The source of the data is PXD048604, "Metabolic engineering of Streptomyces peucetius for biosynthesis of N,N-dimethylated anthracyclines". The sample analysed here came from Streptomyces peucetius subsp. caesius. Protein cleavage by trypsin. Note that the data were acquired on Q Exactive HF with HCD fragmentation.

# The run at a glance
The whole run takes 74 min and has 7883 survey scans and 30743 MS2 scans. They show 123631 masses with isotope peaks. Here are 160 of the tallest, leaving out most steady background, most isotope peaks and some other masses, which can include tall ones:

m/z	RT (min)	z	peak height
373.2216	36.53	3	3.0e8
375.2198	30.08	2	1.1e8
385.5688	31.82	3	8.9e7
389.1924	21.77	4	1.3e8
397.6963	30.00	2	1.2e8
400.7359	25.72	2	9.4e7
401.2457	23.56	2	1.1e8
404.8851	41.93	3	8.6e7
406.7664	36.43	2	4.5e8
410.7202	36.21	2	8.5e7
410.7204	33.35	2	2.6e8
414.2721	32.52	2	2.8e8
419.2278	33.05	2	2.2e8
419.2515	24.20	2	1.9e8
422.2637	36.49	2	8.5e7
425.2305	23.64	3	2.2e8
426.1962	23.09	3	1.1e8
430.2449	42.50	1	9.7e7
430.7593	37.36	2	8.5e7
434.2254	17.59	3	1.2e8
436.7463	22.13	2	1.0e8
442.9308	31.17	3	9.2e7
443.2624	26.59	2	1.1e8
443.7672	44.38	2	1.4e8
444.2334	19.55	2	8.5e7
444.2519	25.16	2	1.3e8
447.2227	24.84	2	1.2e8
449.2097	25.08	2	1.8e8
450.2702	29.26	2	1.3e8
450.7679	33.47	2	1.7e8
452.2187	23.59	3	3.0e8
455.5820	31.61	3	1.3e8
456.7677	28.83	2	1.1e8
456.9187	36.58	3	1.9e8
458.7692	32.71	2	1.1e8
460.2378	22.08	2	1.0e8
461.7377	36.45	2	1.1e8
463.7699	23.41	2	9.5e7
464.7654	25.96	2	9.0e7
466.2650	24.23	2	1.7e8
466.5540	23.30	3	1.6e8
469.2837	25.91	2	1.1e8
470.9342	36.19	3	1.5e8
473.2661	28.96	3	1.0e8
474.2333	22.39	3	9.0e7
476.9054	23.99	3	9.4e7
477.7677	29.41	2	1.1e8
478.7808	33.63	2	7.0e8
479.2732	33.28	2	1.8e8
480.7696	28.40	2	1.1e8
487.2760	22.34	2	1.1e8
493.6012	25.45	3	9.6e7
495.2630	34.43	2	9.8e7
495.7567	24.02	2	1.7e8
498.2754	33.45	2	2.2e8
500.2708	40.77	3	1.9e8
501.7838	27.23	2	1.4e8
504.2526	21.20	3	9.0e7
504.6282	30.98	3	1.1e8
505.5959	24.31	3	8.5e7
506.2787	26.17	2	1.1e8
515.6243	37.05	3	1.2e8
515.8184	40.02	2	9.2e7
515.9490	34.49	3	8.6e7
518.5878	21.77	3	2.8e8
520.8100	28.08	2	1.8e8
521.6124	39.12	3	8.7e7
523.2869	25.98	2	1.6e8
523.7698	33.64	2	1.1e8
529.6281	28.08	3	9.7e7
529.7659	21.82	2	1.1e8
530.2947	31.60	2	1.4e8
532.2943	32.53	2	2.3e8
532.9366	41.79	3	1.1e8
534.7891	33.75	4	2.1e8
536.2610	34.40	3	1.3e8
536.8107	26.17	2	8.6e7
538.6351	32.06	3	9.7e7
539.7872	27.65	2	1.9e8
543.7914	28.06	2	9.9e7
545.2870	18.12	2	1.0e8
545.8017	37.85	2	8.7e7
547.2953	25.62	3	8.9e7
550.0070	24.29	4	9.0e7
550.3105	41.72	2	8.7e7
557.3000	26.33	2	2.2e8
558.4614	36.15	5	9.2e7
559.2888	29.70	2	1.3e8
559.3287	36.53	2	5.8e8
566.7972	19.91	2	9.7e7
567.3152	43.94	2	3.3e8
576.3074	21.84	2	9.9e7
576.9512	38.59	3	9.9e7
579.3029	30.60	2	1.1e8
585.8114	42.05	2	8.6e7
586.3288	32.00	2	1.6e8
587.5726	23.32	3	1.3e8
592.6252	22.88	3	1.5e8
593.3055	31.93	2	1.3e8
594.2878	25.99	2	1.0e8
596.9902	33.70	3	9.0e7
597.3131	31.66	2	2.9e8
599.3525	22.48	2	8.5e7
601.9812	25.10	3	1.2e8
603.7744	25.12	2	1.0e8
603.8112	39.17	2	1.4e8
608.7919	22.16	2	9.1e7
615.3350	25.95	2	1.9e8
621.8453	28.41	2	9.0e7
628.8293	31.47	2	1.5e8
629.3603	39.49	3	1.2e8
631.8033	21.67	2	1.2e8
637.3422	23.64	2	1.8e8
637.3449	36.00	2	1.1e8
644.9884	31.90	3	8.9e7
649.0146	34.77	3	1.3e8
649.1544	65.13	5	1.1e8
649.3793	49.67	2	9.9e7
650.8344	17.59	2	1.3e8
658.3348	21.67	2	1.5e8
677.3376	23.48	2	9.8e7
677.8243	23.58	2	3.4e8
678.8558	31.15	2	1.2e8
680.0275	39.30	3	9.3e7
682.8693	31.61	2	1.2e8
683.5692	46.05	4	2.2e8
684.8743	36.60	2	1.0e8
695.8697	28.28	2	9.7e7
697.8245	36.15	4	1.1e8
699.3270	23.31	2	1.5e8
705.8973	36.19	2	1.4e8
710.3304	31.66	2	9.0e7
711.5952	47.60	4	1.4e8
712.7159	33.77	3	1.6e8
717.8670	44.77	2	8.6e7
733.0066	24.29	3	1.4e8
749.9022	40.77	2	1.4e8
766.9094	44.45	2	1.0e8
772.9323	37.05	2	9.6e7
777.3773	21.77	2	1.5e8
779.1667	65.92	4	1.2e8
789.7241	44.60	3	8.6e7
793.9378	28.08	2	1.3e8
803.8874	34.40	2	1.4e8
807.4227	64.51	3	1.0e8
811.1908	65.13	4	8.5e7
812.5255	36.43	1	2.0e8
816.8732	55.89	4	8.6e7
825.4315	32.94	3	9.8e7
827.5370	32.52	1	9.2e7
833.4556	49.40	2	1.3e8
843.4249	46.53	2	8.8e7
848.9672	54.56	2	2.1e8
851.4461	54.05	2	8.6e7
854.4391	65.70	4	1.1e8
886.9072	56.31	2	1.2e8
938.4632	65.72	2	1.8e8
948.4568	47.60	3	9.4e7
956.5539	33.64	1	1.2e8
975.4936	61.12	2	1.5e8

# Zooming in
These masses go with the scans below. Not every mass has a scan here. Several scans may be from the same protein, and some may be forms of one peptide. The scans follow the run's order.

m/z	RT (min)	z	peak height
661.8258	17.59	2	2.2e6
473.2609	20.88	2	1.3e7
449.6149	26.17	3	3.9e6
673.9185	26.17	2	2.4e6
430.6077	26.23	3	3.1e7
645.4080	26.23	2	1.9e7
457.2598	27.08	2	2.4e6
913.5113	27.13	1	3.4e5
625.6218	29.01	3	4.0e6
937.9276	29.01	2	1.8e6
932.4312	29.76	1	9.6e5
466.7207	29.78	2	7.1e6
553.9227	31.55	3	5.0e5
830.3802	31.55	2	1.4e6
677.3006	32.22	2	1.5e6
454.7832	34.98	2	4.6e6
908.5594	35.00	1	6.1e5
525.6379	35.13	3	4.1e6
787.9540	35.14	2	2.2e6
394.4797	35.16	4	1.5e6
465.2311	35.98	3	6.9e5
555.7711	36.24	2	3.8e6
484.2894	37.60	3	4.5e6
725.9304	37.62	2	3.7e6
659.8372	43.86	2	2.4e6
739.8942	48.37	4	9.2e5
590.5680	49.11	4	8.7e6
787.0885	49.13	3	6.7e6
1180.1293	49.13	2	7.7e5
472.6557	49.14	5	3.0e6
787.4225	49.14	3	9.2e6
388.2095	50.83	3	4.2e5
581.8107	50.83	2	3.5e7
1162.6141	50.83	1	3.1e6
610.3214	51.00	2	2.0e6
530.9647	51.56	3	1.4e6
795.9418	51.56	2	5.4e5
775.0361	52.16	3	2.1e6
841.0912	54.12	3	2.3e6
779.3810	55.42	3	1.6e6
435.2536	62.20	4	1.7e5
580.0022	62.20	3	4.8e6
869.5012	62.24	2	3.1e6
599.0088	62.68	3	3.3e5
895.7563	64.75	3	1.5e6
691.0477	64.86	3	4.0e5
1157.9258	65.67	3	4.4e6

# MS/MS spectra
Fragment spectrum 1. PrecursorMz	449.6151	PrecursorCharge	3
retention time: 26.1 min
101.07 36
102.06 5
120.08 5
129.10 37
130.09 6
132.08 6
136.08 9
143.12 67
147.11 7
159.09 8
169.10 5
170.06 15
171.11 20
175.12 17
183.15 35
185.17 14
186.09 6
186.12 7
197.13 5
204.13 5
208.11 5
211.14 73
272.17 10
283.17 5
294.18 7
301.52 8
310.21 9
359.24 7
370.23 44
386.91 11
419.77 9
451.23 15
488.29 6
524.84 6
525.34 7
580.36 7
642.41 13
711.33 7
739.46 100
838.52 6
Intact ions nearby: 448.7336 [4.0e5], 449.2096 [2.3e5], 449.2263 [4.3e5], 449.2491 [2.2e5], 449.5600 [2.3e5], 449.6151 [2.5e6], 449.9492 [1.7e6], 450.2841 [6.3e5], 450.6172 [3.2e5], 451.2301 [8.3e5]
Best candidate: GLQPLVPGK(+57.02)KPR
Conf.: 35%
Other possibilities: GLQPLVPGKK(+57.02)PR 35%
The fragments leave the site open.
From: Pyruvate kinase (pyk, A0ABY6IF33), if the peptide is right
Assignments (first sequence):
mz,ion
101.07,immonium Q
143.12,a(2)
171.11,b(2)
175.12,y(1)
183.15,int(PL-CO)
197.13,int(VP)
211.14,int(PL)
272.17,y(2)
310.21,int(PLV)
370.23,y(6)²⁺
419.77,y(7)²⁺
524.84,y(9)²⁺
525.34,y(9)²⁺ isotope
642.41,y(5)
739.46,y(6)
838.52,y(7)

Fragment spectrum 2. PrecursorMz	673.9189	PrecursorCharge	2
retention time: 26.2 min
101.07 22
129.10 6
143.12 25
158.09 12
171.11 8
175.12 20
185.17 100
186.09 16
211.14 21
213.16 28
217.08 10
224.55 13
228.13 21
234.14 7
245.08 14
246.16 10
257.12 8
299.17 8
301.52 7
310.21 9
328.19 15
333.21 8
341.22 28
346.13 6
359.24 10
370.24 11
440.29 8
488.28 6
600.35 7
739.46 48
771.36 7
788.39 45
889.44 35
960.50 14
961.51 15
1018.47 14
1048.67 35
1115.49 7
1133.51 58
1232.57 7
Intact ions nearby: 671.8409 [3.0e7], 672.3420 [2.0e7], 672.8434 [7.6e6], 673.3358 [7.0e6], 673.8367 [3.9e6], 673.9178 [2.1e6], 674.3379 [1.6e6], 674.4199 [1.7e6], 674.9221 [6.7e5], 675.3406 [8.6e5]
Best candidate: GLQPLVPGKK(+57.02)PR
Conf.: 20%
Other possibilities: GLQPLVPGK(+57.02)KPR 20%
The fragments leave the site open.
From: Pyruvate kinase (pyk, A0ABY6IF33), if the peptide is right
Assignments (first sequence):
mz,ion
101.07,immonium Q
143.12,a(2)
158.09,y(1)-NH3
171.11,b(2)
175.12,y(1)
299.17,b(3)
310.21,int(PLV)
370.24,y(6)²⁺
739.46,y(6)
1048.67,y(9)

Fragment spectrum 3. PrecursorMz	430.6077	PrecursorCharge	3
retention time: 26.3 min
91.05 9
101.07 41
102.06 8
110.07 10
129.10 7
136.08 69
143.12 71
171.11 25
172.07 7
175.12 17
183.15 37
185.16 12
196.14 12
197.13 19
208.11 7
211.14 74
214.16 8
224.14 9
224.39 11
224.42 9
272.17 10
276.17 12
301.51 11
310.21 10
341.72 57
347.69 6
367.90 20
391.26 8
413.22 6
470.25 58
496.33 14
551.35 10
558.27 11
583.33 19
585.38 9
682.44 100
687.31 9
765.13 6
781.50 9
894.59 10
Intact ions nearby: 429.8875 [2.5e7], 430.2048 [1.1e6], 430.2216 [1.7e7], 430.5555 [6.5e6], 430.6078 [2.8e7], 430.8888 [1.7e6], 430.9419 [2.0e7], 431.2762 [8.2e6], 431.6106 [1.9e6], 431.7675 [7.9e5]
Best candidate: GLQPLVPGKKPR
Conf.: 99%
From: Pyruvate kinase (pyk, A0ABY6IF33)
Assignments:
mz,ion
101.07,immonium Q
143.12,a(2)
171.11,b(2)
175.12,y(1)
272.17,y(2)
310.21,int(PLV)
341.72,y(6)²⁺
391.26,y(7)²⁺
496.33,y(9)²⁺
585.38,y(5)
682.44,y(6)
781.50,y(7)
894.59,y(8)

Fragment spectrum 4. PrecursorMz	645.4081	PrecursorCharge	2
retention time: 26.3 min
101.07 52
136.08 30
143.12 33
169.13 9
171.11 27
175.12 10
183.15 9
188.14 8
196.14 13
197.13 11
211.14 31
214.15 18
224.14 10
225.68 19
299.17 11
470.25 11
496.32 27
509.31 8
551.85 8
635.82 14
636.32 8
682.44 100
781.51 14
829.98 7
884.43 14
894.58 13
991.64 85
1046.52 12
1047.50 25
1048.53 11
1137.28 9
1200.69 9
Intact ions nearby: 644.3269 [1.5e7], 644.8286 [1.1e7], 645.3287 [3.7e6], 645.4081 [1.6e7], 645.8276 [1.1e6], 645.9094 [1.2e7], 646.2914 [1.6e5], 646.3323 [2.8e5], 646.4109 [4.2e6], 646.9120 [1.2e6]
The same neutral mass as scan 3, at another charge and at about the same time. Shared peaks include that scan's b(2), y(1), y(6), y(7), y(8) and y(9)²⁺.
Best candidate: GLQPLVPGKKPR
Conf.: 99%
From: Pyruvate kinase (pyk, A0ABY6IF33)
Assignments:
mz,ion
101.07,immonium Q
143.12,a(2)
169.13,int(VP-CO)
171.11,b(2)
175.12,y(1)
183.15,int(PL-CO)
197.13,int(VP)
211.14,int(PL)
299.17,b(3)
496.32,y(9)²⁺
509.31,b(5)
551.85,y(10)-NH3²⁺
682.44,y(6)
781.51,y(7)
894.58,y(8)
991.64,y(9)

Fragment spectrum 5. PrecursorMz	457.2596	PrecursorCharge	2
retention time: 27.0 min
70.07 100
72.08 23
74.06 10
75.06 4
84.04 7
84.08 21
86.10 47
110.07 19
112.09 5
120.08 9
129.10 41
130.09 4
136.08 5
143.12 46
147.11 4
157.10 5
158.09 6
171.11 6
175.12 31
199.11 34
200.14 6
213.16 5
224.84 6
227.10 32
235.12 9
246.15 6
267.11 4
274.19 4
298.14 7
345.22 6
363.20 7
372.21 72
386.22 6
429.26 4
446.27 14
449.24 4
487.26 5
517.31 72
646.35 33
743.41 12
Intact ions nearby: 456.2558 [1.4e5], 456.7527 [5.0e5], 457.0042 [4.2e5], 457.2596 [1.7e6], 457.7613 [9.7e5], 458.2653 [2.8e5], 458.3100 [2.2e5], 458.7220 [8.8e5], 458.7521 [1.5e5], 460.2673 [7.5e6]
Best candidate: GIPEATVAR
Conf.: 99%
From: Redox-sensing transcriptional repressor Rex (rex, A0ABY6I9N2)
Assignments:
mz,ion
70.07,immonium P
72.08,immonium V
74.06,immonium T
84.04,immonium E-H2O
86.10,immonium L/I
112.09,immonium R-NH3
143.12,a(2)
158.09,y(1)-NH3
171.11,b(2)
175.12,y(1)
199.11,int(PE-CO)
227.10,int(PE)
246.15,y(2)
298.14,int(PEA)
345.22,y(3)
363.20,y(7)-H2O²⁺
372.21,y(7)²⁺
446.27,y(4)
517.31,y(5)
646.35,y(6)
743.41,y(7)

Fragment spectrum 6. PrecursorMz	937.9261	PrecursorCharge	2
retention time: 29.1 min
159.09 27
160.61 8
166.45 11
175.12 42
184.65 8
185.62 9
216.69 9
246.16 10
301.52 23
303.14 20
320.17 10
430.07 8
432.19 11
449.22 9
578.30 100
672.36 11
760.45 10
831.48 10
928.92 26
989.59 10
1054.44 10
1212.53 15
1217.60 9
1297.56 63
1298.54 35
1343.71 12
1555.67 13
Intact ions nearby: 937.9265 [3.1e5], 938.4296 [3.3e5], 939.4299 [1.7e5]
Best candidate: YRELTSASNC(+57.02)DGFQAR
Conf.: 90%
Assignments:
mz,ion
175.12,y(1)
246.16,y(2)
303.14,b(2)-NH3
320.17,b(2)
432.19,b(3)-NH3
449.22,b(3)
578.30,y(5)
928.92,prec-H2O²⁺
1054.44,y(9)
1212.53,y(11)
1297.56,b(11)
1555.67,y(14)

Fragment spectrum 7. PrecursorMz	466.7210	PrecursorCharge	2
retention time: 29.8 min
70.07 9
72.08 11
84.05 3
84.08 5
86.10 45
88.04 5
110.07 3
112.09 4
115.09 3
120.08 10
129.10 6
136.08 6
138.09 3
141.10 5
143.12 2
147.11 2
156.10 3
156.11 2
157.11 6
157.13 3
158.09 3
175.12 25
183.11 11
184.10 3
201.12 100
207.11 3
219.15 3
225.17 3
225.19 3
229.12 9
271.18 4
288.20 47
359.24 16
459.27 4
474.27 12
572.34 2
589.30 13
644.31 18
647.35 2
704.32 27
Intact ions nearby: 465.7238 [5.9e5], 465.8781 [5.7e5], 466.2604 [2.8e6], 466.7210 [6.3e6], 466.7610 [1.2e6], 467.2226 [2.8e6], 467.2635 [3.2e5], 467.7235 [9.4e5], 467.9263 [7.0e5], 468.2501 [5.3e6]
Best candidate: DLDDDALR
Conf.: 99%
Assignments:
mz,ion
86.10,immonium L/I
88.04,a(1)
112.09,immonium R-NH3
157.11,y(1)-H2O
158.09,y(1)-NH3
175.12,y(1)
201.12,a(2)
229.12,b(2)
271.18,y(2)-NH3
288.20,y(2)
359.24,y(3)
474.27,y(4)
589.30,y(5)
704.32,y(6)

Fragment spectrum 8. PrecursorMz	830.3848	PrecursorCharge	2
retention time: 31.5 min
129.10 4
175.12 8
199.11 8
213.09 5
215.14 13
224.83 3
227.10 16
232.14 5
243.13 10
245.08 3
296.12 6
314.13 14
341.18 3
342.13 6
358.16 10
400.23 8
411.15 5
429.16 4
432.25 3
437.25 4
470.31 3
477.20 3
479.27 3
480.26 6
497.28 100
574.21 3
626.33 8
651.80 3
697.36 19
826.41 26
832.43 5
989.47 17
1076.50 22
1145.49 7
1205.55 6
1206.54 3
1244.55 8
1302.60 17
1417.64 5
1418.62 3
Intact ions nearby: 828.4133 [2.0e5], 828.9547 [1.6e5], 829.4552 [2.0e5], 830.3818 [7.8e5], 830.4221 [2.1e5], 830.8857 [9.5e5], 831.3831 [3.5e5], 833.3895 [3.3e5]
Best candidate: LEDPESYEAEPPAGR
Conf.: 99%
Assignments:
mz,ion
175.12,y(1)
199.11,int(PE-CO)
213.09,int(DP)
215.14,a(2)
227.10,int(PE)
232.14,y(2)
243.13,b(2)
245.08,int(ED)
296.12,int(PES-H2O)
314.13,int(PES)
342.13,int(EDP)
358.16,b(3)
400.23,y(4)
429.16,int(DPES)
477.20,int(PESY)
480.26,y(5)-NH3
497.28,y(5)
626.33,y(6)
651.80,y(12)²⁺
697.36,y(7)
826.41,y(8)
989.47,y(9)
1076.50,y(10)
1205.55,y(11)
1302.60,y(12)
1417.64,y(13)

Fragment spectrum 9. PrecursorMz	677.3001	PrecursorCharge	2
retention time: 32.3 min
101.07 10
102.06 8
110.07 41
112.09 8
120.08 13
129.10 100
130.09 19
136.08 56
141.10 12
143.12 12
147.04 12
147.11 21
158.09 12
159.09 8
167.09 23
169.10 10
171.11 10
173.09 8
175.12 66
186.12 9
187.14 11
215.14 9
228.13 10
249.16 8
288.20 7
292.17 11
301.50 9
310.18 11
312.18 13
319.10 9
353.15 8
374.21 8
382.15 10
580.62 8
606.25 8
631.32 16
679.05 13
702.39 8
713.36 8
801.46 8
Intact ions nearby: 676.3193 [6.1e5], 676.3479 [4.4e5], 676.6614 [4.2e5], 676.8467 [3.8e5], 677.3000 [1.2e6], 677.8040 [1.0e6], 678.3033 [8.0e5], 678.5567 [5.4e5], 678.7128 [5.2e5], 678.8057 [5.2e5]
Best candidate: unknown

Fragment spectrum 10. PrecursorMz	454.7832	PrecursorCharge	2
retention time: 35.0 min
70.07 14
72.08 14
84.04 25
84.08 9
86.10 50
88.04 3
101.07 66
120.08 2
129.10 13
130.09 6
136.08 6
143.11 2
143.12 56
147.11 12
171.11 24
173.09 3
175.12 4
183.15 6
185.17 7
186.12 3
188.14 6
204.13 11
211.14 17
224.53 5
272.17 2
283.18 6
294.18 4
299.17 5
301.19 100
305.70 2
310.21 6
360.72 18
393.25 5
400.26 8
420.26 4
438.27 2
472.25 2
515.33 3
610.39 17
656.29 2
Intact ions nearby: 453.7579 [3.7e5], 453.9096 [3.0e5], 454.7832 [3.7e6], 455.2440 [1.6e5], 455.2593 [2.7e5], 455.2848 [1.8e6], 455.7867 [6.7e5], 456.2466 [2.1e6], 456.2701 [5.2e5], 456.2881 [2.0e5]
Against scan 3, this peptide measures about 381.25 Da lighter. Shared peaks include that scan's b(2). Moved by the same mass, divided by the ion's charge: scan 3's y(5) to 204.13 (y(2) here), y(6) to 301.19 (y(3) here), y(7) to 400.26 (y(4) here), y(9)²⁺ to 305.70 (y(6)²⁺ here).
Best candidate: GLQPLVPGK
Conf.: 99%
From: Pyruvate kinase (pyk, A0ABY6IF33)
Assignments:
mz,ion
70.07,immonium P
72.08,immonium V
84.04,immonium Q-NH3
84.08,immonium K-NH3
86.10,immonium L/I
101.07,immonium Q
129.10,y(1)-H2O
130.09,y(1)-NH3
143.12,a(2)
147.11,y(1)
171.11,b(2)
183.15,int(PL-CO)
186.12,y(2)-H2O
204.13,y(2)
211.14,int(PL)
283.18,y(3)-H2O
299.17,b(3)
301.19,y(3)
305.70,y(6)²⁺
310.21,int(PLV)
400.26,y(4)
438.27,int(QPLV)
610.39,y(6)

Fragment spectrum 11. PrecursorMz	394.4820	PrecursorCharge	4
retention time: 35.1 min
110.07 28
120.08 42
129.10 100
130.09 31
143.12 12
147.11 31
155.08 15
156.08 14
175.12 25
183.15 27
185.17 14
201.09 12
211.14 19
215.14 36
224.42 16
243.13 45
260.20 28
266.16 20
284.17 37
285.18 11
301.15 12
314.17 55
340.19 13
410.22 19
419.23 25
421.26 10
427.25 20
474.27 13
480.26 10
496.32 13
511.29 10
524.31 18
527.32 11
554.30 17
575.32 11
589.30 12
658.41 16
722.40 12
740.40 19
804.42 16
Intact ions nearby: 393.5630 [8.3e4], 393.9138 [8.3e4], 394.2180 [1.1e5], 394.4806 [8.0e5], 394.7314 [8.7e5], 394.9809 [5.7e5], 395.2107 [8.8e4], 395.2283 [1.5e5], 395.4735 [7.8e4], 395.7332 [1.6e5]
Best candidate: LEALPLTPGGKVDHK
Conf.: 90%
Assignments:
mz,ion
110.07,immonium H
129.10,y(1)-H2O
130.09,y(1)-NH3
147.11,y(1)
155.08,int(PG)
183.15,int(LP-CO)
201.09,int(EA)
211.14,int(LP)
215.14,a(2)
243.13,b(2)
266.16,y(2)-H2O
284.17,y(2)
314.17,b(3)
410.22,y(8)-H2O²⁺
419.23,y(8)²⁺
427.25,b(4)
480.26,y(4)-H2O
496.32,a(5)
524.31,b(5)
554.30,int(PGGKVD)
722.40,y(7)-H2O
740.40,y(7)
Likely also present: KGDPILFSKDEGIR, 4+, precursor 394.47. Ions: y(1) 175.12, b(3) 301.15, y(4) 474.27, b(5) 511.29, y(5) 589.30, y(7) 804.42

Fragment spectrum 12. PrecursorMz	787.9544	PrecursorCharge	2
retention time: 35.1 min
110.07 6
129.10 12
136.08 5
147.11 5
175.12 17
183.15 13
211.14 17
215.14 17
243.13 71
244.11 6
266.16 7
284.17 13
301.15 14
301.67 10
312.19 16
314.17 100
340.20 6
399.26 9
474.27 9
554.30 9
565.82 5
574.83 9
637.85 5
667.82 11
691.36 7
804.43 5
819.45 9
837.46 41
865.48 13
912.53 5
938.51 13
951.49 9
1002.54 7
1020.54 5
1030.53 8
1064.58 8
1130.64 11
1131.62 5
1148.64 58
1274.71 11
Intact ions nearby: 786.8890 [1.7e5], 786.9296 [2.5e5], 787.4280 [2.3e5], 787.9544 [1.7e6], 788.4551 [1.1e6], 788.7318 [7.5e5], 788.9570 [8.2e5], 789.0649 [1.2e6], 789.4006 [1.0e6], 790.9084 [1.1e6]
The same neutral mass as scan 11, in a different charge state and at about the same time. Shared peaks include scan 11's b(2), b(3), y(1) and y(2).
Best candidate: LEALPLTPGGKVDHK
Conf.: 99%
Assignments:
mz,ion
110.07,immonium H
129.10,y(1)-H2O
147.11,y(1)
183.15,int(LP-CO)
211.14,int(LP)
215.14,a(2)
243.13,b(2)
266.16,y(2)-H2O
284.17,y(2)
312.19,int(PLT)
314.17,b(3)
340.20,int(PGGK)
554.30,int(PGGKVD)
565.82,y(11)-H2O²⁺
574.83,y(11)²⁺
637.85,b(13)-NH3²⁺
819.45,y(8)-H2O
837.46,y(8)
938.51,y(9)
1130.64,y(11)-H2O
1131.62,y(11)-NH3
1148.64,y(11)
1274.71,b(13)-NH3
Likely also present: KGDPILFSKDEGIR, 2+, precursor 787.93. Ions: y(1) 175.12, b(3) 301.15, y(4) 474.27, y(7) 804.43, y(8) 951.49, y(9) 1064.58

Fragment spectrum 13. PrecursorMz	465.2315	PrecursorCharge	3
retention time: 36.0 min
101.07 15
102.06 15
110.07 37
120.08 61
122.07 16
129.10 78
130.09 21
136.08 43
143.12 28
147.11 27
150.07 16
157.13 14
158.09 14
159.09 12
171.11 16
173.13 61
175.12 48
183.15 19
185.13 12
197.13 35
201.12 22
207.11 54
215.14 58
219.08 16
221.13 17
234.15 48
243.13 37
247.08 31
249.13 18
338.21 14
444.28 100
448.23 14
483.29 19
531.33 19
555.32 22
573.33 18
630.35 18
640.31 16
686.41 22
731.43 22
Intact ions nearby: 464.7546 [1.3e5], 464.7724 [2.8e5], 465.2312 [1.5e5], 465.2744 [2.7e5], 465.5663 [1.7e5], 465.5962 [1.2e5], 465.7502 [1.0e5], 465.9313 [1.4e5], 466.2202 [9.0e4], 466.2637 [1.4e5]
Best candidate: KDFSYLGSYGTR
Conf.: 60%
From: Redox-sensing transcriptional repressor Rex (rex, A0ABY6I9N2), if the peptide is right
Assignments:
mz,ion
120.08,immonium F
136.08,immonium Y
158.09,y(1)-NH3
175.12,y(1)
640.31,y(6)

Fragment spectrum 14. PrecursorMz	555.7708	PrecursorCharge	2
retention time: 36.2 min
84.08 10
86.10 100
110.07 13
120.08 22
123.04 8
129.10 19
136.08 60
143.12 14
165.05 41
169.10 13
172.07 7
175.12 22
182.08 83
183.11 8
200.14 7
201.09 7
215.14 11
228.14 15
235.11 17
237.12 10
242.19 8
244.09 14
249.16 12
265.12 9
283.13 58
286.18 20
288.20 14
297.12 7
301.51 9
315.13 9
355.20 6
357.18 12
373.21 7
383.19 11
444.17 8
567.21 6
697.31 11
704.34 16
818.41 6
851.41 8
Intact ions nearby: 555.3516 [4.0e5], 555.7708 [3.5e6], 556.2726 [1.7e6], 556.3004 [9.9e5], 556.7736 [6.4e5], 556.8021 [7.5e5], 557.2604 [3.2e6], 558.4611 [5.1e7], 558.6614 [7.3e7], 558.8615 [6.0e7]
Best candidate: none found

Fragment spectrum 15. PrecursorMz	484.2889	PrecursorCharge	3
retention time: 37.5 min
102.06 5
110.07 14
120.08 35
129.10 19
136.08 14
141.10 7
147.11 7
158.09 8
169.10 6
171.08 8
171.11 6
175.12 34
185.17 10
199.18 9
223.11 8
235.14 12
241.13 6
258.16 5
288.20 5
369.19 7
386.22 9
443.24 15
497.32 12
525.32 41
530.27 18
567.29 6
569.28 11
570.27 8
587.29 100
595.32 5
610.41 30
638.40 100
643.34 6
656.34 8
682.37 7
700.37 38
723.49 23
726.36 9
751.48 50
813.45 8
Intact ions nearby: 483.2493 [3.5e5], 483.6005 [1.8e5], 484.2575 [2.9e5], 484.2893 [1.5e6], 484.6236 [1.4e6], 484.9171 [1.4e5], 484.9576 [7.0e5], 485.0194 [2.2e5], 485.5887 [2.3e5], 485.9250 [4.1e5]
Best candidate: TRPAVIILGSGPNR
Conf.: 99%
Assignments:
mz,ion
141.10,int(PA-CO)
158.09,y(1)-NH3
169.10,int(PA)
171.11,int(AV)
175.12,y(1)
241.13,b(2)-NH3
258.16,b(2)
369.19,y(3)-NH3
386.22,y(3)
443.24,y(4)
497.32,a(5)
525.32,b(5)
530.27,y(5)
569.28,y(6)-H2O
570.27,y(6)-NH3
587.29,y(6)
610.41,a(6)
638.40,b(6)
682.37,y(7)-H2O
700.37,y(7)
723.49,a(7)
751.48,b(7)
813.45,y(8)

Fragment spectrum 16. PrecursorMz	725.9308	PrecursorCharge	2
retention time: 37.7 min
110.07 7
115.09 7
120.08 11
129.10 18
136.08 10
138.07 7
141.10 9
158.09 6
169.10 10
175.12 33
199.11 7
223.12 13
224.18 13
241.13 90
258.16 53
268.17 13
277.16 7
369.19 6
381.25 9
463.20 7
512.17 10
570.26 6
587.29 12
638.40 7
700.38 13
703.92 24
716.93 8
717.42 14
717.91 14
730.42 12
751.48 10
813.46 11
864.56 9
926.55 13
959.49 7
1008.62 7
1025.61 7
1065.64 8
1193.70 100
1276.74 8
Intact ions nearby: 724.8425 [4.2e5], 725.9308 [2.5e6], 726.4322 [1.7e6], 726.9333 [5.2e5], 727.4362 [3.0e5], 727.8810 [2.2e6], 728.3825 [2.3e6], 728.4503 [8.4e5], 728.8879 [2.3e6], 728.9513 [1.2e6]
The same neutral mass as scan 15, at another charge and at about the same time. Shared peaks include scan 15's b(2), b(6), b(7), y(1), y(6), y(7) and y(8).
Best candidate: TRPAVIILGSGPNR
Conf.: 99%
Assignments:
mz,ion
141.10,int(PA-CO)
158.09,y(1)-NH3
169.10,int(PA)
175.12,y(1)
241.13,b(2)-NH3
258.16,b(2)
268.17,int(PAV)
369.19,y(3)-NH3
381.25,int(PAVI)
570.26,y(6)-NH3
587.29,y(6)
638.40,b(6)
700.38,y(7)
716.93,prec-H2O²⁺
717.42,prec-NH3²⁺
751.48,b(7)
813.46,y(8)
864.56,b(8)
926.55,y(9)
1008.62,b(10)
1025.61,y(10)
1065.64,b(11)
1193.70,y(12)
1276.74,b(13)

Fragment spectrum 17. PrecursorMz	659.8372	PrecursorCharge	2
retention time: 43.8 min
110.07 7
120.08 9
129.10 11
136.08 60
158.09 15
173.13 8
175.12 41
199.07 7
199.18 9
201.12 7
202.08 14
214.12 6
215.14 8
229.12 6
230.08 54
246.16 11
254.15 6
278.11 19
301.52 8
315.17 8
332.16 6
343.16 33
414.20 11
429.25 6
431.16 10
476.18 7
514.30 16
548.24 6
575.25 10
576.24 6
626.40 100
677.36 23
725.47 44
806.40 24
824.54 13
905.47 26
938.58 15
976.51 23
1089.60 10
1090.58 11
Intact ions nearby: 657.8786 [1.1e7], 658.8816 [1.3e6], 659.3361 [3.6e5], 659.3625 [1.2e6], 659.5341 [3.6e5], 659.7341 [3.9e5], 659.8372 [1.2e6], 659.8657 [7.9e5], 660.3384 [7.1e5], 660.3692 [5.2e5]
Best candidate: (+57.02)-GDLAVEYPLER
Conf.: 65%
Other possibilities: GD(+57.02)LAVEYPLER 5%
The fragments leave the site open.
From: Pyruvate kinase (pyk, A0ABY6IF33), if the peptide is right
Assignments (first sequence):
mz,ion
136.08,immonium Y
158.09,y(1)-NH3
175.12,y(1)
201.12,int(DL-CO)
202.08,a(2)
229.12,int(DL)
230.08,b(2)
315.17,a(3)
343.16,b(3)
414.20,b(4)
514.30,y(4)
677.36,y(5)
806.40,y(6)
905.47,y(7)
976.51,y(8)
1089.60,y(9)

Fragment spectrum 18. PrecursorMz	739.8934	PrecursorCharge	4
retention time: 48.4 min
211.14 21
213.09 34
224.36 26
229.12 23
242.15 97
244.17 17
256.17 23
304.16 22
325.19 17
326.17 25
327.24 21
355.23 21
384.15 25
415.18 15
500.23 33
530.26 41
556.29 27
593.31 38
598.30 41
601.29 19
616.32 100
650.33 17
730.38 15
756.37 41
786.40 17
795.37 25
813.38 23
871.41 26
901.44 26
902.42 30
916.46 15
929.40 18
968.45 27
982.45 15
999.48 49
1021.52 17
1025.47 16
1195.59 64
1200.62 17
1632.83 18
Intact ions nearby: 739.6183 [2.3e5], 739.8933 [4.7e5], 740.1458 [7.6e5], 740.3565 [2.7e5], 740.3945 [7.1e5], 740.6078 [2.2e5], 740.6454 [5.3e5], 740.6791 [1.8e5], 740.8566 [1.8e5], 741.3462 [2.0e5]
Best candidate: VAALIDADPAMAGKPVAGIPVQHTDELEK
Conf.: 60%
From: Redox-sensing transcriptional repressor Rex (rex, A0ABY6I9N2), if the peptide is right
Assignments:
mz,ion
242.15,b(3)
256.17,int(AAL)
325.19,int(PVQ)
327.24,a(4)
355.23,b(4)
415.18,int(IDAD)
500.23,y(8)²⁺
556.29,int(PAMAGK)
598.30,y(10)²⁺
871.41,y(7)
982.45,y(8)-NH3
999.48,y(8)
1195.59,y(10)
1632.83,y(15)

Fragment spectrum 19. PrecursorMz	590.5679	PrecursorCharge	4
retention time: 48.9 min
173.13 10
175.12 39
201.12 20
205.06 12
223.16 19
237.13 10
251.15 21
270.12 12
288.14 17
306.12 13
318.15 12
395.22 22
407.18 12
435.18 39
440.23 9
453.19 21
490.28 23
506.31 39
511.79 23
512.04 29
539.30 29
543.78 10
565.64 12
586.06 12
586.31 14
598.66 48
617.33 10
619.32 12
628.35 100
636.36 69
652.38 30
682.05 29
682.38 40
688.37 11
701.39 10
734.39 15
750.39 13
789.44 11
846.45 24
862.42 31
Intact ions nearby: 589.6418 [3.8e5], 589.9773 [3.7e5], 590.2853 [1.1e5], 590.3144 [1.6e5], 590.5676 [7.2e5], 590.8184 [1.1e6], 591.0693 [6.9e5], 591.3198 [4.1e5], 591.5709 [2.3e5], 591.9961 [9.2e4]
Best candidate: EWHLVARPN(+0.98)GVPRPQDFALR
Conf.: 90%
From: NADP-dependent oxidoreductase (OGH68_33950, A0ABY6IG38)
Assignments:
mz,ion
175.12,y(1)
223.16,int(HL-CO)
251.15,int(HL)
288.14,a(2)
435.18,b(3)-H2O
440.23,int(ARPN(+0.98))
453.19,b(3)
506.31,y(4)
511.79,y(18)⁴⁺
512.04,y(18)⁴⁺ isotope
543.78,b(9)-H2O²⁺
565.64,y(15)³⁺
586.06,prec-H2O⁴⁺
586.31,prec-NH3⁴⁺
598.66,y(16)³⁺
628.35,y(11)²⁺
636.36,y(17)³⁺
682.05,y(18)³⁺
682.38,y(18)³⁺ isotope
734.39,y(13)²⁺
846.45,y(7)

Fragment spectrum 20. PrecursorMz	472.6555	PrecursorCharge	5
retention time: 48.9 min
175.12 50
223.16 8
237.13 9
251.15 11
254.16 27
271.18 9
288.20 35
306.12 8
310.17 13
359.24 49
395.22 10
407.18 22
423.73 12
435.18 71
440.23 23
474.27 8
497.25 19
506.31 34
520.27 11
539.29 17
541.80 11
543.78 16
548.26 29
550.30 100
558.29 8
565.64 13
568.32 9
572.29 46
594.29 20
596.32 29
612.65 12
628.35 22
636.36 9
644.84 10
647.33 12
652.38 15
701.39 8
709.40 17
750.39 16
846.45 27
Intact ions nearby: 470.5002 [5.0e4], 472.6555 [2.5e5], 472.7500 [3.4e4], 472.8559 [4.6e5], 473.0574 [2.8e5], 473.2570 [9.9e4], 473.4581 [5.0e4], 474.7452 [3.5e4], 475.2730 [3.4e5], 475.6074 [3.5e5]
The same neutral mass as scan 19, in a different charge state and at about the same time. The peaks in common include that scan's y(1), y(4), y(7), y(11)²⁺, y(15)³⁺ and y(17)³⁺.
Best candidate: EWHLVARPN(+0.98)GVPRPQDFALR
Conf.: 85%
From: NADP-dependent oxidoreductase (OGH68_33950, A0ABY6IG38)
Assignments:
mz,ion
175.12,y(1)
223.16,int(HL-CO)
251.15,int(HL)
254.16,int(RP)
271.18,y(2)-NH3
288.20,y(2)
359.24,y(3)
423.73,y(7)²⁺
435.18,b(3)-H2O
440.23,int(ARPN(+0.98))
497.25,int(RPQD)
506.31,y(4)
541.80,y(9)-NH3²⁺
543.78,b(9)-H2O²⁺
548.26,b(4)-H2O
550.30,y(9)²⁺
565.64,y(15)³⁺
572.29,b(10)-H2O²⁺
628.35,y(11)²⁺
636.36,y(17)³⁺
647.33,b(5)-H2O
846.45,y(7)

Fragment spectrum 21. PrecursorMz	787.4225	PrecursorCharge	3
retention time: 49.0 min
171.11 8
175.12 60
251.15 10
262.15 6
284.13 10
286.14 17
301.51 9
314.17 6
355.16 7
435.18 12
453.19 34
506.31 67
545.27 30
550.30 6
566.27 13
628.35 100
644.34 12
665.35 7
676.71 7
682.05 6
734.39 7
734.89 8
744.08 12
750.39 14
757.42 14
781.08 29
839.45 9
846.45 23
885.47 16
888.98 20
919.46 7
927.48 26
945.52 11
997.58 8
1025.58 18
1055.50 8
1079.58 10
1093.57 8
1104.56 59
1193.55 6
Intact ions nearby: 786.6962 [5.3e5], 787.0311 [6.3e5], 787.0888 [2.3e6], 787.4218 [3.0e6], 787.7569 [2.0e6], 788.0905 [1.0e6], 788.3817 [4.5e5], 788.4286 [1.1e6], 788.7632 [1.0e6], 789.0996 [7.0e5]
Best candidate: EWHLVARPN(+0.98)GVPRPQDFALR selected as M+1
Conf.: 90%
From: NADP-dependent oxidoreductase (OGH68_33950, A0ABY6IG38)
Assignments:
mz,ion
171.11,int(VA)
175.12,y(1)
251.15,int(HL)
435.18,b(3)-H2O
453.19,b(3)
506.31,y(4)
550.30,y(9)²⁺
566.27,b(4)
628.35,y(11)²⁺
665.35,b(5)
682.05,y(18)³⁺
734.39,y(13)²⁺
734.89,y(13)²⁺ isotope
744.08,y(19)³⁺
757.42,b(13)²⁺
781.08,prec-H2O³⁺
839.45,y(15)-NH3²⁺
846.45,y(7)
888.98,y(16)-NH3²⁺
927.48,b(16)²⁺
945.52,y(17)-NH3²⁺
1104.56,b(9)

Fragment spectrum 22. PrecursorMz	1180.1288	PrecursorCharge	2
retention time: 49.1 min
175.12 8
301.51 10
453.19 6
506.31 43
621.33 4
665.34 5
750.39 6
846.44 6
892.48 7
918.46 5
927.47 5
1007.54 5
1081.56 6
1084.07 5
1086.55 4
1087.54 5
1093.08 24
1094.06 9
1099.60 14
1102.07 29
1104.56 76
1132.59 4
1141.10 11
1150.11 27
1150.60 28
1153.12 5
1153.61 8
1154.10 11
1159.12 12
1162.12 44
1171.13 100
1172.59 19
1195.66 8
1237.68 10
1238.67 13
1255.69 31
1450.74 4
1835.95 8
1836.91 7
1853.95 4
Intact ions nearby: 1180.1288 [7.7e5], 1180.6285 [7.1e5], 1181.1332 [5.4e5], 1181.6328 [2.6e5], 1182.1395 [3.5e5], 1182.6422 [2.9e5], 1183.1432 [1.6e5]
Same neutral mass as scan 19, in a different charge state and at about the same time. Recurring here: that scan's b(3), y(1), y(4) and y(7).
Best candidate: EWHLVARPN(+0.98)GVPRPQDFALR
Conf.: 90%
From: NADP-dependent oxidoreductase (OGH68_33950, A0ABY6IG38)
Assignments:
mz,ion
175.12,y(1)
453.19,b(3)
506.31,y(4)
621.33,y(5)
665.34,b(5)
846.44,y(7)
892.48,b(7)
918.46,b(16)-H2O²⁺
927.47,b(16)²⁺
1084.07,b(19)-H2O²⁺
1086.55,b(9)-H2O
1087.54,b(9)-NH3
1093.08,b(19)²⁺
1099.60,y(9)
1104.56,b(9)
1171.13,prec-H2O²⁺
1237.68,y(11)-H2O
1238.67,y(11)-NH3
1255.69,y(11)
1450.74,y(13)-NH3
1835.95,b(16)-H2O
1836.91,b(16)-NH3
1853.95,b(16)

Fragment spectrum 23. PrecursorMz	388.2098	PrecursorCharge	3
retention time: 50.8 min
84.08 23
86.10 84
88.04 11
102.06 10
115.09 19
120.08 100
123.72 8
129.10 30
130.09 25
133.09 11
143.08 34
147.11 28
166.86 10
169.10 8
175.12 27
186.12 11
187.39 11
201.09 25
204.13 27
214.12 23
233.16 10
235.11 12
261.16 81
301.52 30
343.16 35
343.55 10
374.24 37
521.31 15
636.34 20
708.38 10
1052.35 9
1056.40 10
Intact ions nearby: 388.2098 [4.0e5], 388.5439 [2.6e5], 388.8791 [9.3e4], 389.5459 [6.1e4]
Best candidate: AAAEIADFLGGK
Conf.: 99%
From: Pyruvate kinase (pyk, A0ABY6IF33)
Assignments:
mz,ion
84.08,immonium K-NH3
86.10,immonium L/I
88.04,immonium D
102.06,immonium E
115.09,a(2)
120.08,immonium F
129.10,y(1)-H2O
130.09,y(1)-NH3
143.08,b(2)
147.11,y(1)
186.12,a(3)
201.09,int(AE)
204.13,y(2)
214.12,b(3)
261.16,y(3)
343.16,b(4)
374.24,y(4)
521.31,y(5)
636.34,y(6)

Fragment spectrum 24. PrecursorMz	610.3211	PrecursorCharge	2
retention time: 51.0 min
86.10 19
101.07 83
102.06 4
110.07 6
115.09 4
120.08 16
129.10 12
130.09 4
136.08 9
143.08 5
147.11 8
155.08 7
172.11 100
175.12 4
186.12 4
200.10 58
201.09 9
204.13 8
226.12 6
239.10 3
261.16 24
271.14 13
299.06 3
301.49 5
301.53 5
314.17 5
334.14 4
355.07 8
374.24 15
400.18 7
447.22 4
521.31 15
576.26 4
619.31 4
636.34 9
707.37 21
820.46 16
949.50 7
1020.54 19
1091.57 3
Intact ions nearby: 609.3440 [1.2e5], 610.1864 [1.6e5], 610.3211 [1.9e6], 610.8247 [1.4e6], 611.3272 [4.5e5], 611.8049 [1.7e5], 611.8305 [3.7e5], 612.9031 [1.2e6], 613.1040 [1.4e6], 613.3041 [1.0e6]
Against scan 23, the neutral mass is about 57.02 Da heavier. The peaks in common include that scan's y(1), y(2), y(3), y(4), y(5) and y(6). Shifted by that mass: that scan's b(2) to 200.10, b(3) to 271.14, b(4) to 400.18.
Best candidate: (+57.02)-AAAEIADFLGGK
Conf.: 85%
From: Pyruvate kinase (pyk, A0ABY6IF33)
Assignments:
mz,ion
86.10,immonium L/I
101.07,a(1)
102.06,immonium E
115.09,int(AA-CO)
120.08,immonium F
129.10,y(1)-H2O
130.09,y(1)-NH3
143.08,int(AA)
147.11,y(1)
172.11,a(2)
186.12,y(2)-H2O
200.10,b(2)
201.09,int(AE)
204.13,y(2)
261.16,y(3)
271.14,b(3)
314.17,int(AEI)
334.14,int(ADF)
374.24,y(4)
400.18,b(4)
447.22,int(IADF)
521.31,y(5)
619.31,y(6)-NH3
636.34,y(6)
707.37,y(7)
820.46,y(8)
949.50,y(9)
1020.54,y(10)
1091.57,y(11)

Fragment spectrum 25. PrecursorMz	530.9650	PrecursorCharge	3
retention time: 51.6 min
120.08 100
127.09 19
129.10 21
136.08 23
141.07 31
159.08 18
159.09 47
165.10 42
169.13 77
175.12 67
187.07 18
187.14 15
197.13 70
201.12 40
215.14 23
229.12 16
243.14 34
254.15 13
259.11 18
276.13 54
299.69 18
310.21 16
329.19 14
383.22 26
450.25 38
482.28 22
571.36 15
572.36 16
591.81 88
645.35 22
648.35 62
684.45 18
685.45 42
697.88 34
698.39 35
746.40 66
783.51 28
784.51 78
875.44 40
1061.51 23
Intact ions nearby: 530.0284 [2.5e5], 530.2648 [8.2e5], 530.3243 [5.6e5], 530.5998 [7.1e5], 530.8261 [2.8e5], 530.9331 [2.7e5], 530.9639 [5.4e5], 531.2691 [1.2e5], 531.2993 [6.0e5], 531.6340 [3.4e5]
Best candidate: VPVLPADWDRLPGR
Conf.: 99%
Assignments:
mz,ion
159.08,int(AD-CO)
159.09,immonium W
165.10,y(3)²⁺
169.13,a(2)
175.12,y(1)
187.07,int(AD)
197.13,b(2)
299.69,y(5)²⁺
310.21,int(PVL)
329.19,y(3)
450.25,y(7)²⁺
591.81,y(10)²⁺
648.35,y(11)²⁺
697.88,y(12)²⁺
698.39,y(12)²⁺ isotope
746.40,y(13)²⁺

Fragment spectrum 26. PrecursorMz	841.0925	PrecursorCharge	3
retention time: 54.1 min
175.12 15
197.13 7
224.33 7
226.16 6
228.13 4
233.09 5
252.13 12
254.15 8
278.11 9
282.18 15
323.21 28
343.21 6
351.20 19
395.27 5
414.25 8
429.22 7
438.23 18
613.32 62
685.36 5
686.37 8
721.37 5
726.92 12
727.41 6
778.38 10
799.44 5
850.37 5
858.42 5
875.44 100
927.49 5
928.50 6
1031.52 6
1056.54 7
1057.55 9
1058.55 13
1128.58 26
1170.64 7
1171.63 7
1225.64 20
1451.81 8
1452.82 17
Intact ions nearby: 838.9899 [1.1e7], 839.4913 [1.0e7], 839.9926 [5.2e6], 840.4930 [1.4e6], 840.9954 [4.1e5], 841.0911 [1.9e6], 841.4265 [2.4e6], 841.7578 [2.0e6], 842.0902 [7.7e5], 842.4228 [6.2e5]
Best candidate: YNAGDVMIITAGSPPGVPGTTNMVR selected as M+3
Conf.: 90%
From: Pyruvate kinase (pyk, A0ABY6IF33)
Assignments:
mz,ion
175.12,y(1)
197.13,int(VP)
252.13,int(PPG)
254.15,int(PGV)
278.11,b(2)
351.20,int(PPGV)
429.22,y(8)-H2O²⁺
438.23,y(8)²⁺
613.32,y(12)²⁺
721.37,y(6)
778.38,y(7)
858.42,y(8)-NH3
875.44,y(8)
1031.52,y(10)
1128.58,y(11)
1225.64,y(12)

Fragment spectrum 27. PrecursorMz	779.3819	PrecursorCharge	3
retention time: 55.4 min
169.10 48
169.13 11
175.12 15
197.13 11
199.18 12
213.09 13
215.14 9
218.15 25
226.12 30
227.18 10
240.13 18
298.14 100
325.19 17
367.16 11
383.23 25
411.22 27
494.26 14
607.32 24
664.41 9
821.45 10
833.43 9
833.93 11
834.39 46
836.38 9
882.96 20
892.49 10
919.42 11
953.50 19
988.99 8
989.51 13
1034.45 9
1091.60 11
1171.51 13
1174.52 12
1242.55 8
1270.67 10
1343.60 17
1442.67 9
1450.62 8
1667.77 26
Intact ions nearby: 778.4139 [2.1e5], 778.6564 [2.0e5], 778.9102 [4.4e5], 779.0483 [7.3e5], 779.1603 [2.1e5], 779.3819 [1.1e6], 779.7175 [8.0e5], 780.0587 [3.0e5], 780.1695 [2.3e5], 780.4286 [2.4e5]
Best candidate: ASVPAEIPQVTAHDFYDFEAK selected as M+1
Conf.: 90%
Assignments:
mz,ion
218.15,y(2)
240.13,b(3)-H2O
298.14,int(PAE)
325.19,int(PQV)
411.22,int(PAEI)
494.26,y(4)
834.39,y(14)²⁺
919.42,y(7)
1034.45,y(8)
1171.51,y(9)
1242.55,y(10)
1343.60,y(11)
1442.67,y(12)
1667.77,y(14)

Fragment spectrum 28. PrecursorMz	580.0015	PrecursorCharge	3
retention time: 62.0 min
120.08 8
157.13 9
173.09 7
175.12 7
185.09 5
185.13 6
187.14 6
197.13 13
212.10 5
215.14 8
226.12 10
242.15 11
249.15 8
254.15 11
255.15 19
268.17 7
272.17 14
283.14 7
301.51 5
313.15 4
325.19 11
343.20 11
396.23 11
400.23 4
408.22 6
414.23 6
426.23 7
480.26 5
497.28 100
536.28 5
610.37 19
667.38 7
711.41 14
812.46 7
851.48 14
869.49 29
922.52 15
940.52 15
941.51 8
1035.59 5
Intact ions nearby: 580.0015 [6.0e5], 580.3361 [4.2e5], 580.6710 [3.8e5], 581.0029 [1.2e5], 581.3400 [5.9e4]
Best candidate: GALTALSALAGTTLPQPR
Conf.: 99%
Assignments:
mz,ion
157.13,int(AL-CO)
173.09,int(TA)
175.12,y(1)
185.13,int(AL)
187.14,int(LT-CO)
197.13,int(LT-H2O)
215.14,int(LT)
226.12,int(PQ)
242.15,b(3)
249.15,y(4)²⁺
255.15,y(2)-NH3
272.17,y(2)
325.19,b(4)-H2O
343.20,b(4)
396.23,b(5)-H2O
400.23,y(3)
414.23,b(5)
480.26,y(4)-NH3
497.28,y(4)
610.37,y(5)
667.38,b(8)-H2O
711.41,y(6)
812.46,y(7)
851.48,y(8)-H2O
869.49,y(8)
922.52,y(9)-H2O
940.52,y(9)
1035.59,y(10)-H2O

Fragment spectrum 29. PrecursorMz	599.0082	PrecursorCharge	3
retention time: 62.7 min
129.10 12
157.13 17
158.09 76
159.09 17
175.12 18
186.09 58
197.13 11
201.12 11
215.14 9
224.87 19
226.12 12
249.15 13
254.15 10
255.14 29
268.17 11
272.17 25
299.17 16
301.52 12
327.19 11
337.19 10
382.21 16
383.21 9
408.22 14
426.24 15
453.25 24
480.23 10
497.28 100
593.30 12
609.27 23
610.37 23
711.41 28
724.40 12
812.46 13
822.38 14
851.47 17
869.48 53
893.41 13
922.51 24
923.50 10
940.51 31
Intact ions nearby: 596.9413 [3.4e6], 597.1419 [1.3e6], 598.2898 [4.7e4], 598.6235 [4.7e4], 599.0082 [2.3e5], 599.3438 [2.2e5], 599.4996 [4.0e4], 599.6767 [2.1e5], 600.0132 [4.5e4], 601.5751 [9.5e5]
Against scan 28, the neutral mass is about 57.02 Da heavier. Shared peaks include scan 28's y(2), y(4), y(4)²⁺, y(5), y(6), y(7), y(8) and y(9). Shifted by that mass: that scan's b(3) to 299.17.
Best candidate: (+57.02)-GALTALSALAGTTLPQPR
Conf.: 75%
Assignments:
mz,ion
158.09,a(2)
175.12,y(1)
186.09,b(2)
197.13,int(LT-H2O)
201.12,int(LS)
215.14,int(LT)
226.12,int(PQ)
249.15,y(4)²⁺
255.14,y(2)-NH3
272.17,y(2)
299.17,b(3)
382.21,b(4)-H2O
383.21,y(3)-NH3
426.24,y(8)-H2O²⁺
453.25,b(5)-H2O
497.28,y(4)
610.37,y(5)
711.41,y(6)
724.40,b(8)-H2O
812.46,y(7)
851.47,y(8)-H2O
869.48,y(8)
922.51,y(9)-H2O
923.50,y(9)-NH3
940.51,y(9)

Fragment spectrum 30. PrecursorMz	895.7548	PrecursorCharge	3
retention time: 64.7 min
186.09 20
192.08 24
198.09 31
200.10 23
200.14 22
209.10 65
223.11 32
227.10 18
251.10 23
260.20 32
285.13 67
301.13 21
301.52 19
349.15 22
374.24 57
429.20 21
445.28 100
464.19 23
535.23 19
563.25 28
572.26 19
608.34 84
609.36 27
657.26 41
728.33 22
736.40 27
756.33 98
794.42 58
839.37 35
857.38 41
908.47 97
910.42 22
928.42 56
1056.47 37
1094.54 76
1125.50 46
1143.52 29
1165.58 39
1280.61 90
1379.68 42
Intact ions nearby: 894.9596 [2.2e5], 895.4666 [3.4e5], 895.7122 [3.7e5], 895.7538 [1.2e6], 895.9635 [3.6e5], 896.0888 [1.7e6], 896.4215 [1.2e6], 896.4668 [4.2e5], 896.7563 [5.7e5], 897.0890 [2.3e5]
Best candidate: FHN(+0.98)GEAVTAQSYVDAWNWYANIK
Conf.: 95%
Assignments:
mz,ion
186.09,int(AN)
200.10,int(AQ)
223.11,int(SY-CO)
251.10,int(SY)
260.20,y(2)
285.13,b(2)
301.13,int(WN)
349.15,int(YAN)
374.24,y(3)
429.20,b(8)²⁺
445.28,y(4)
464.19,int(NWY)
535.23,int(NWYA)
563.25,b(11)-H2O²⁺
572.26,b(11)²⁺
608.34,y(5)
657.26,b(6)
756.33,b(7)
794.42,y(6)
839.37,b(8)-H2O
857.38,b(8)
908.47,y(7)
928.42,b(9)
1056.47,b(10)
1094.54,y(8)
1125.50,b(11)-H2O
1143.52,b(11)
1165.58,y(9)
1280.61,y(10)
1379.68,y(11)

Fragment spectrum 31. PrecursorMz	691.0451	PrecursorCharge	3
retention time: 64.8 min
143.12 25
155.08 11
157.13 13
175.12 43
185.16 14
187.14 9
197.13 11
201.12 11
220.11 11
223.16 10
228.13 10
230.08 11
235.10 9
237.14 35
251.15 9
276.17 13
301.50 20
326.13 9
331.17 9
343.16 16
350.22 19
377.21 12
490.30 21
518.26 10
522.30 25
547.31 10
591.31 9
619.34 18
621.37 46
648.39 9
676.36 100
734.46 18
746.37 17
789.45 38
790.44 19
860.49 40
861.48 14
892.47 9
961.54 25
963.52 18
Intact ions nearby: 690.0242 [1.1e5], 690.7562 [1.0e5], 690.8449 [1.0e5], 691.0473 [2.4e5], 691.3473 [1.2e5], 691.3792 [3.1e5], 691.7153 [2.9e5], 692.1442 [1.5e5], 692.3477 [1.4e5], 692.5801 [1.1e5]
Best candidate: VHITAVLNDFTALGELTTR
Conf.: 99%
Assignments:
mz,ion
175.12,y(1)
223.16,int(HI-CO)
228.13,int(LN)
230.08,int(ND)
237.14,b(2)
251.15,int(HI)
276.17,y(2)
343.16,int(LND)
350.22,b(3)
377.21,y(3)
490.30,y(4)
522.30,b(5)
619.34,y(5)
621.37,b(6)
676.36,y(6)
734.46,b(7)
789.45,y(7)
860.49,y(8)
961.54,y(9)
963.52,b(9)

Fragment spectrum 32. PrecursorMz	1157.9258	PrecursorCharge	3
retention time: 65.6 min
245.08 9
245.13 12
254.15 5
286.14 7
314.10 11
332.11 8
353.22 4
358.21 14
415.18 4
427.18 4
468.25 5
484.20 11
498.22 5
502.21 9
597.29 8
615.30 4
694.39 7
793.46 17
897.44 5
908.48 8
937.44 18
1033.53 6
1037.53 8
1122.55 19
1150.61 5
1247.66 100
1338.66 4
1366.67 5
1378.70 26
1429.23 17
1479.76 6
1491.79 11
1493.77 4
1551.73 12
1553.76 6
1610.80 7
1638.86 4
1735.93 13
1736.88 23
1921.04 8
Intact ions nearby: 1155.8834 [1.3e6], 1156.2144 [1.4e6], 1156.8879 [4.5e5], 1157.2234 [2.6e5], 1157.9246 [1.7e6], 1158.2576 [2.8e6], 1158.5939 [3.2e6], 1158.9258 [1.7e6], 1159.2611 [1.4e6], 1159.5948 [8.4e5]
Best candidate: no peptide assigned

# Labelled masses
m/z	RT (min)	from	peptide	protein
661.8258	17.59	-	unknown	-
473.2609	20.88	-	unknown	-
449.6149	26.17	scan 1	GLQPLVPGK(+57.02)KPR (only a guess)	pyk, if the peptide is right
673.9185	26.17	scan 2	GLQPLVPGKK(+57.02)PR (only a guess)	pyk, if the peptide is right
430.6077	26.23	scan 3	GLQPLVPGKKPR	pyk
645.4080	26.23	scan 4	GLQPLVPGKKPR	pyk
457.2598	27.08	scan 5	GIPEATVAR	rex
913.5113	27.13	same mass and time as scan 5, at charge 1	GIPEATVAR	rex
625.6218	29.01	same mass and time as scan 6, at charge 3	YRELTSASNC(+57.02)DGFQAR	-
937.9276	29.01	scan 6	YRELTSASNC(+57.02)DGFQAR	-
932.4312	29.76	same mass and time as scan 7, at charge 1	DLDDDALR	-
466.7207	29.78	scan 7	DLDDDALR	-
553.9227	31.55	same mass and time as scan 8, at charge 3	LEDPESYEAEPPAGR	-
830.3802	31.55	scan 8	LEDPESYEAEPPAGR	-
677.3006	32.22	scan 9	unknown	-
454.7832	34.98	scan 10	GLQPLVPGK	pyk
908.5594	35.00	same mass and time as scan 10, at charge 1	GLQPLVPGK	pyk
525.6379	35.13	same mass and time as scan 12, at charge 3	LEALPLTPGGKVDHK	-
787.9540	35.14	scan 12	LEALPLTPGGKVDHK	-
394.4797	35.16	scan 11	LEALPLTPGGKVDHK	-
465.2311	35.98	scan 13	KDFSYLGSYGTR (uncertain)	rex, if the peptide is right
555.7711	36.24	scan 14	unknown	-
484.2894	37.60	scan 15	TRPAVIILGSGPNR	-
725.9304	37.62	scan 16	TRPAVIILGSGPNR	-
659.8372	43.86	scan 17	(+57.02)-GDLAVEYPLER (uncertain)	pyk, if the peptide is right
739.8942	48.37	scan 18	VAALIDADPAMAGKPVAGIPVQHTDELEK (uncertain)	rex, if the peptide is right
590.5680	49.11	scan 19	EWHLVARPN(+0.98)GVPRPQDFALR	NADP-dependent oxidoreductase (A0ABY6IG38)
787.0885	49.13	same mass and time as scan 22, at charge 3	EWHLVARPN(+0.98)GVPRPQDFALR	NADP-dependent oxidoreductase (A0ABY6IG38)
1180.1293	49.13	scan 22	EWHLVARPN(+0.98)GVPRPQDFALR	NADP-dependent oxidoreductase (A0ABY6IG38)
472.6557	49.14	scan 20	EWHLVARPN(+0.98)GVPRPQDFALR	NADP-dependent oxidoreductase (A0ABY6IG38)
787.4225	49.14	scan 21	EWHLVARPN(+0.98)GVPRPQDFALR selected as M+1	NADP-dependent oxidoreductase (A0ABY6IG38)
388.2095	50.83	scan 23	AAAEIADFLGGK	pyk
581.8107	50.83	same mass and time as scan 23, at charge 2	AAAEIADFLGGK	pyk
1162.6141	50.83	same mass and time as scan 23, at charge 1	AAAEIADFLGGK	pyk
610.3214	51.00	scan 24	(+57.02)-AAAEIADFLGGK	pyk
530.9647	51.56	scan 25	VPVLPADWDRLPGR	-
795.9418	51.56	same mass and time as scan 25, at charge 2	VPVLPADWDRLPGR	-
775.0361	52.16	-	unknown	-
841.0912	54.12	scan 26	YNAGDVMIITAGSPPGVPGTTNMVR selected as M+3	pyk
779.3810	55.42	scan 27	ASVPAEIPQVTAHDFYDFEAK selected as M+1	-
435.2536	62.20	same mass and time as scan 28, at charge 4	GALTALSALAGTTLPQPR	-
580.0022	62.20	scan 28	GALTALSALAGTTLPQPR	-
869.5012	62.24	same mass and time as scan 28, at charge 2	GALTALSALAGTTLPQPR	-
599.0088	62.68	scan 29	(+57.02)-GALTALSALAGTTLPQPR (uncertain)	-
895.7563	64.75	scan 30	FHN(+0.98)GEAVTAQSYVDAWNWYANIK	-
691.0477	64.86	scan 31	VHITAVLNDFTALGELTTR	-
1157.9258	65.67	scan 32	unknown	-

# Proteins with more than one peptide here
- Scans 3, 4, 10, 23, 24 and 26: 4 peptides of Pyruvate kinase (pyk, A0ABY6IF33). These scans cover residues 340-351, 360-371 and 442-466 of its 476 residues. Scans 1, 2 and 17 may belong here too.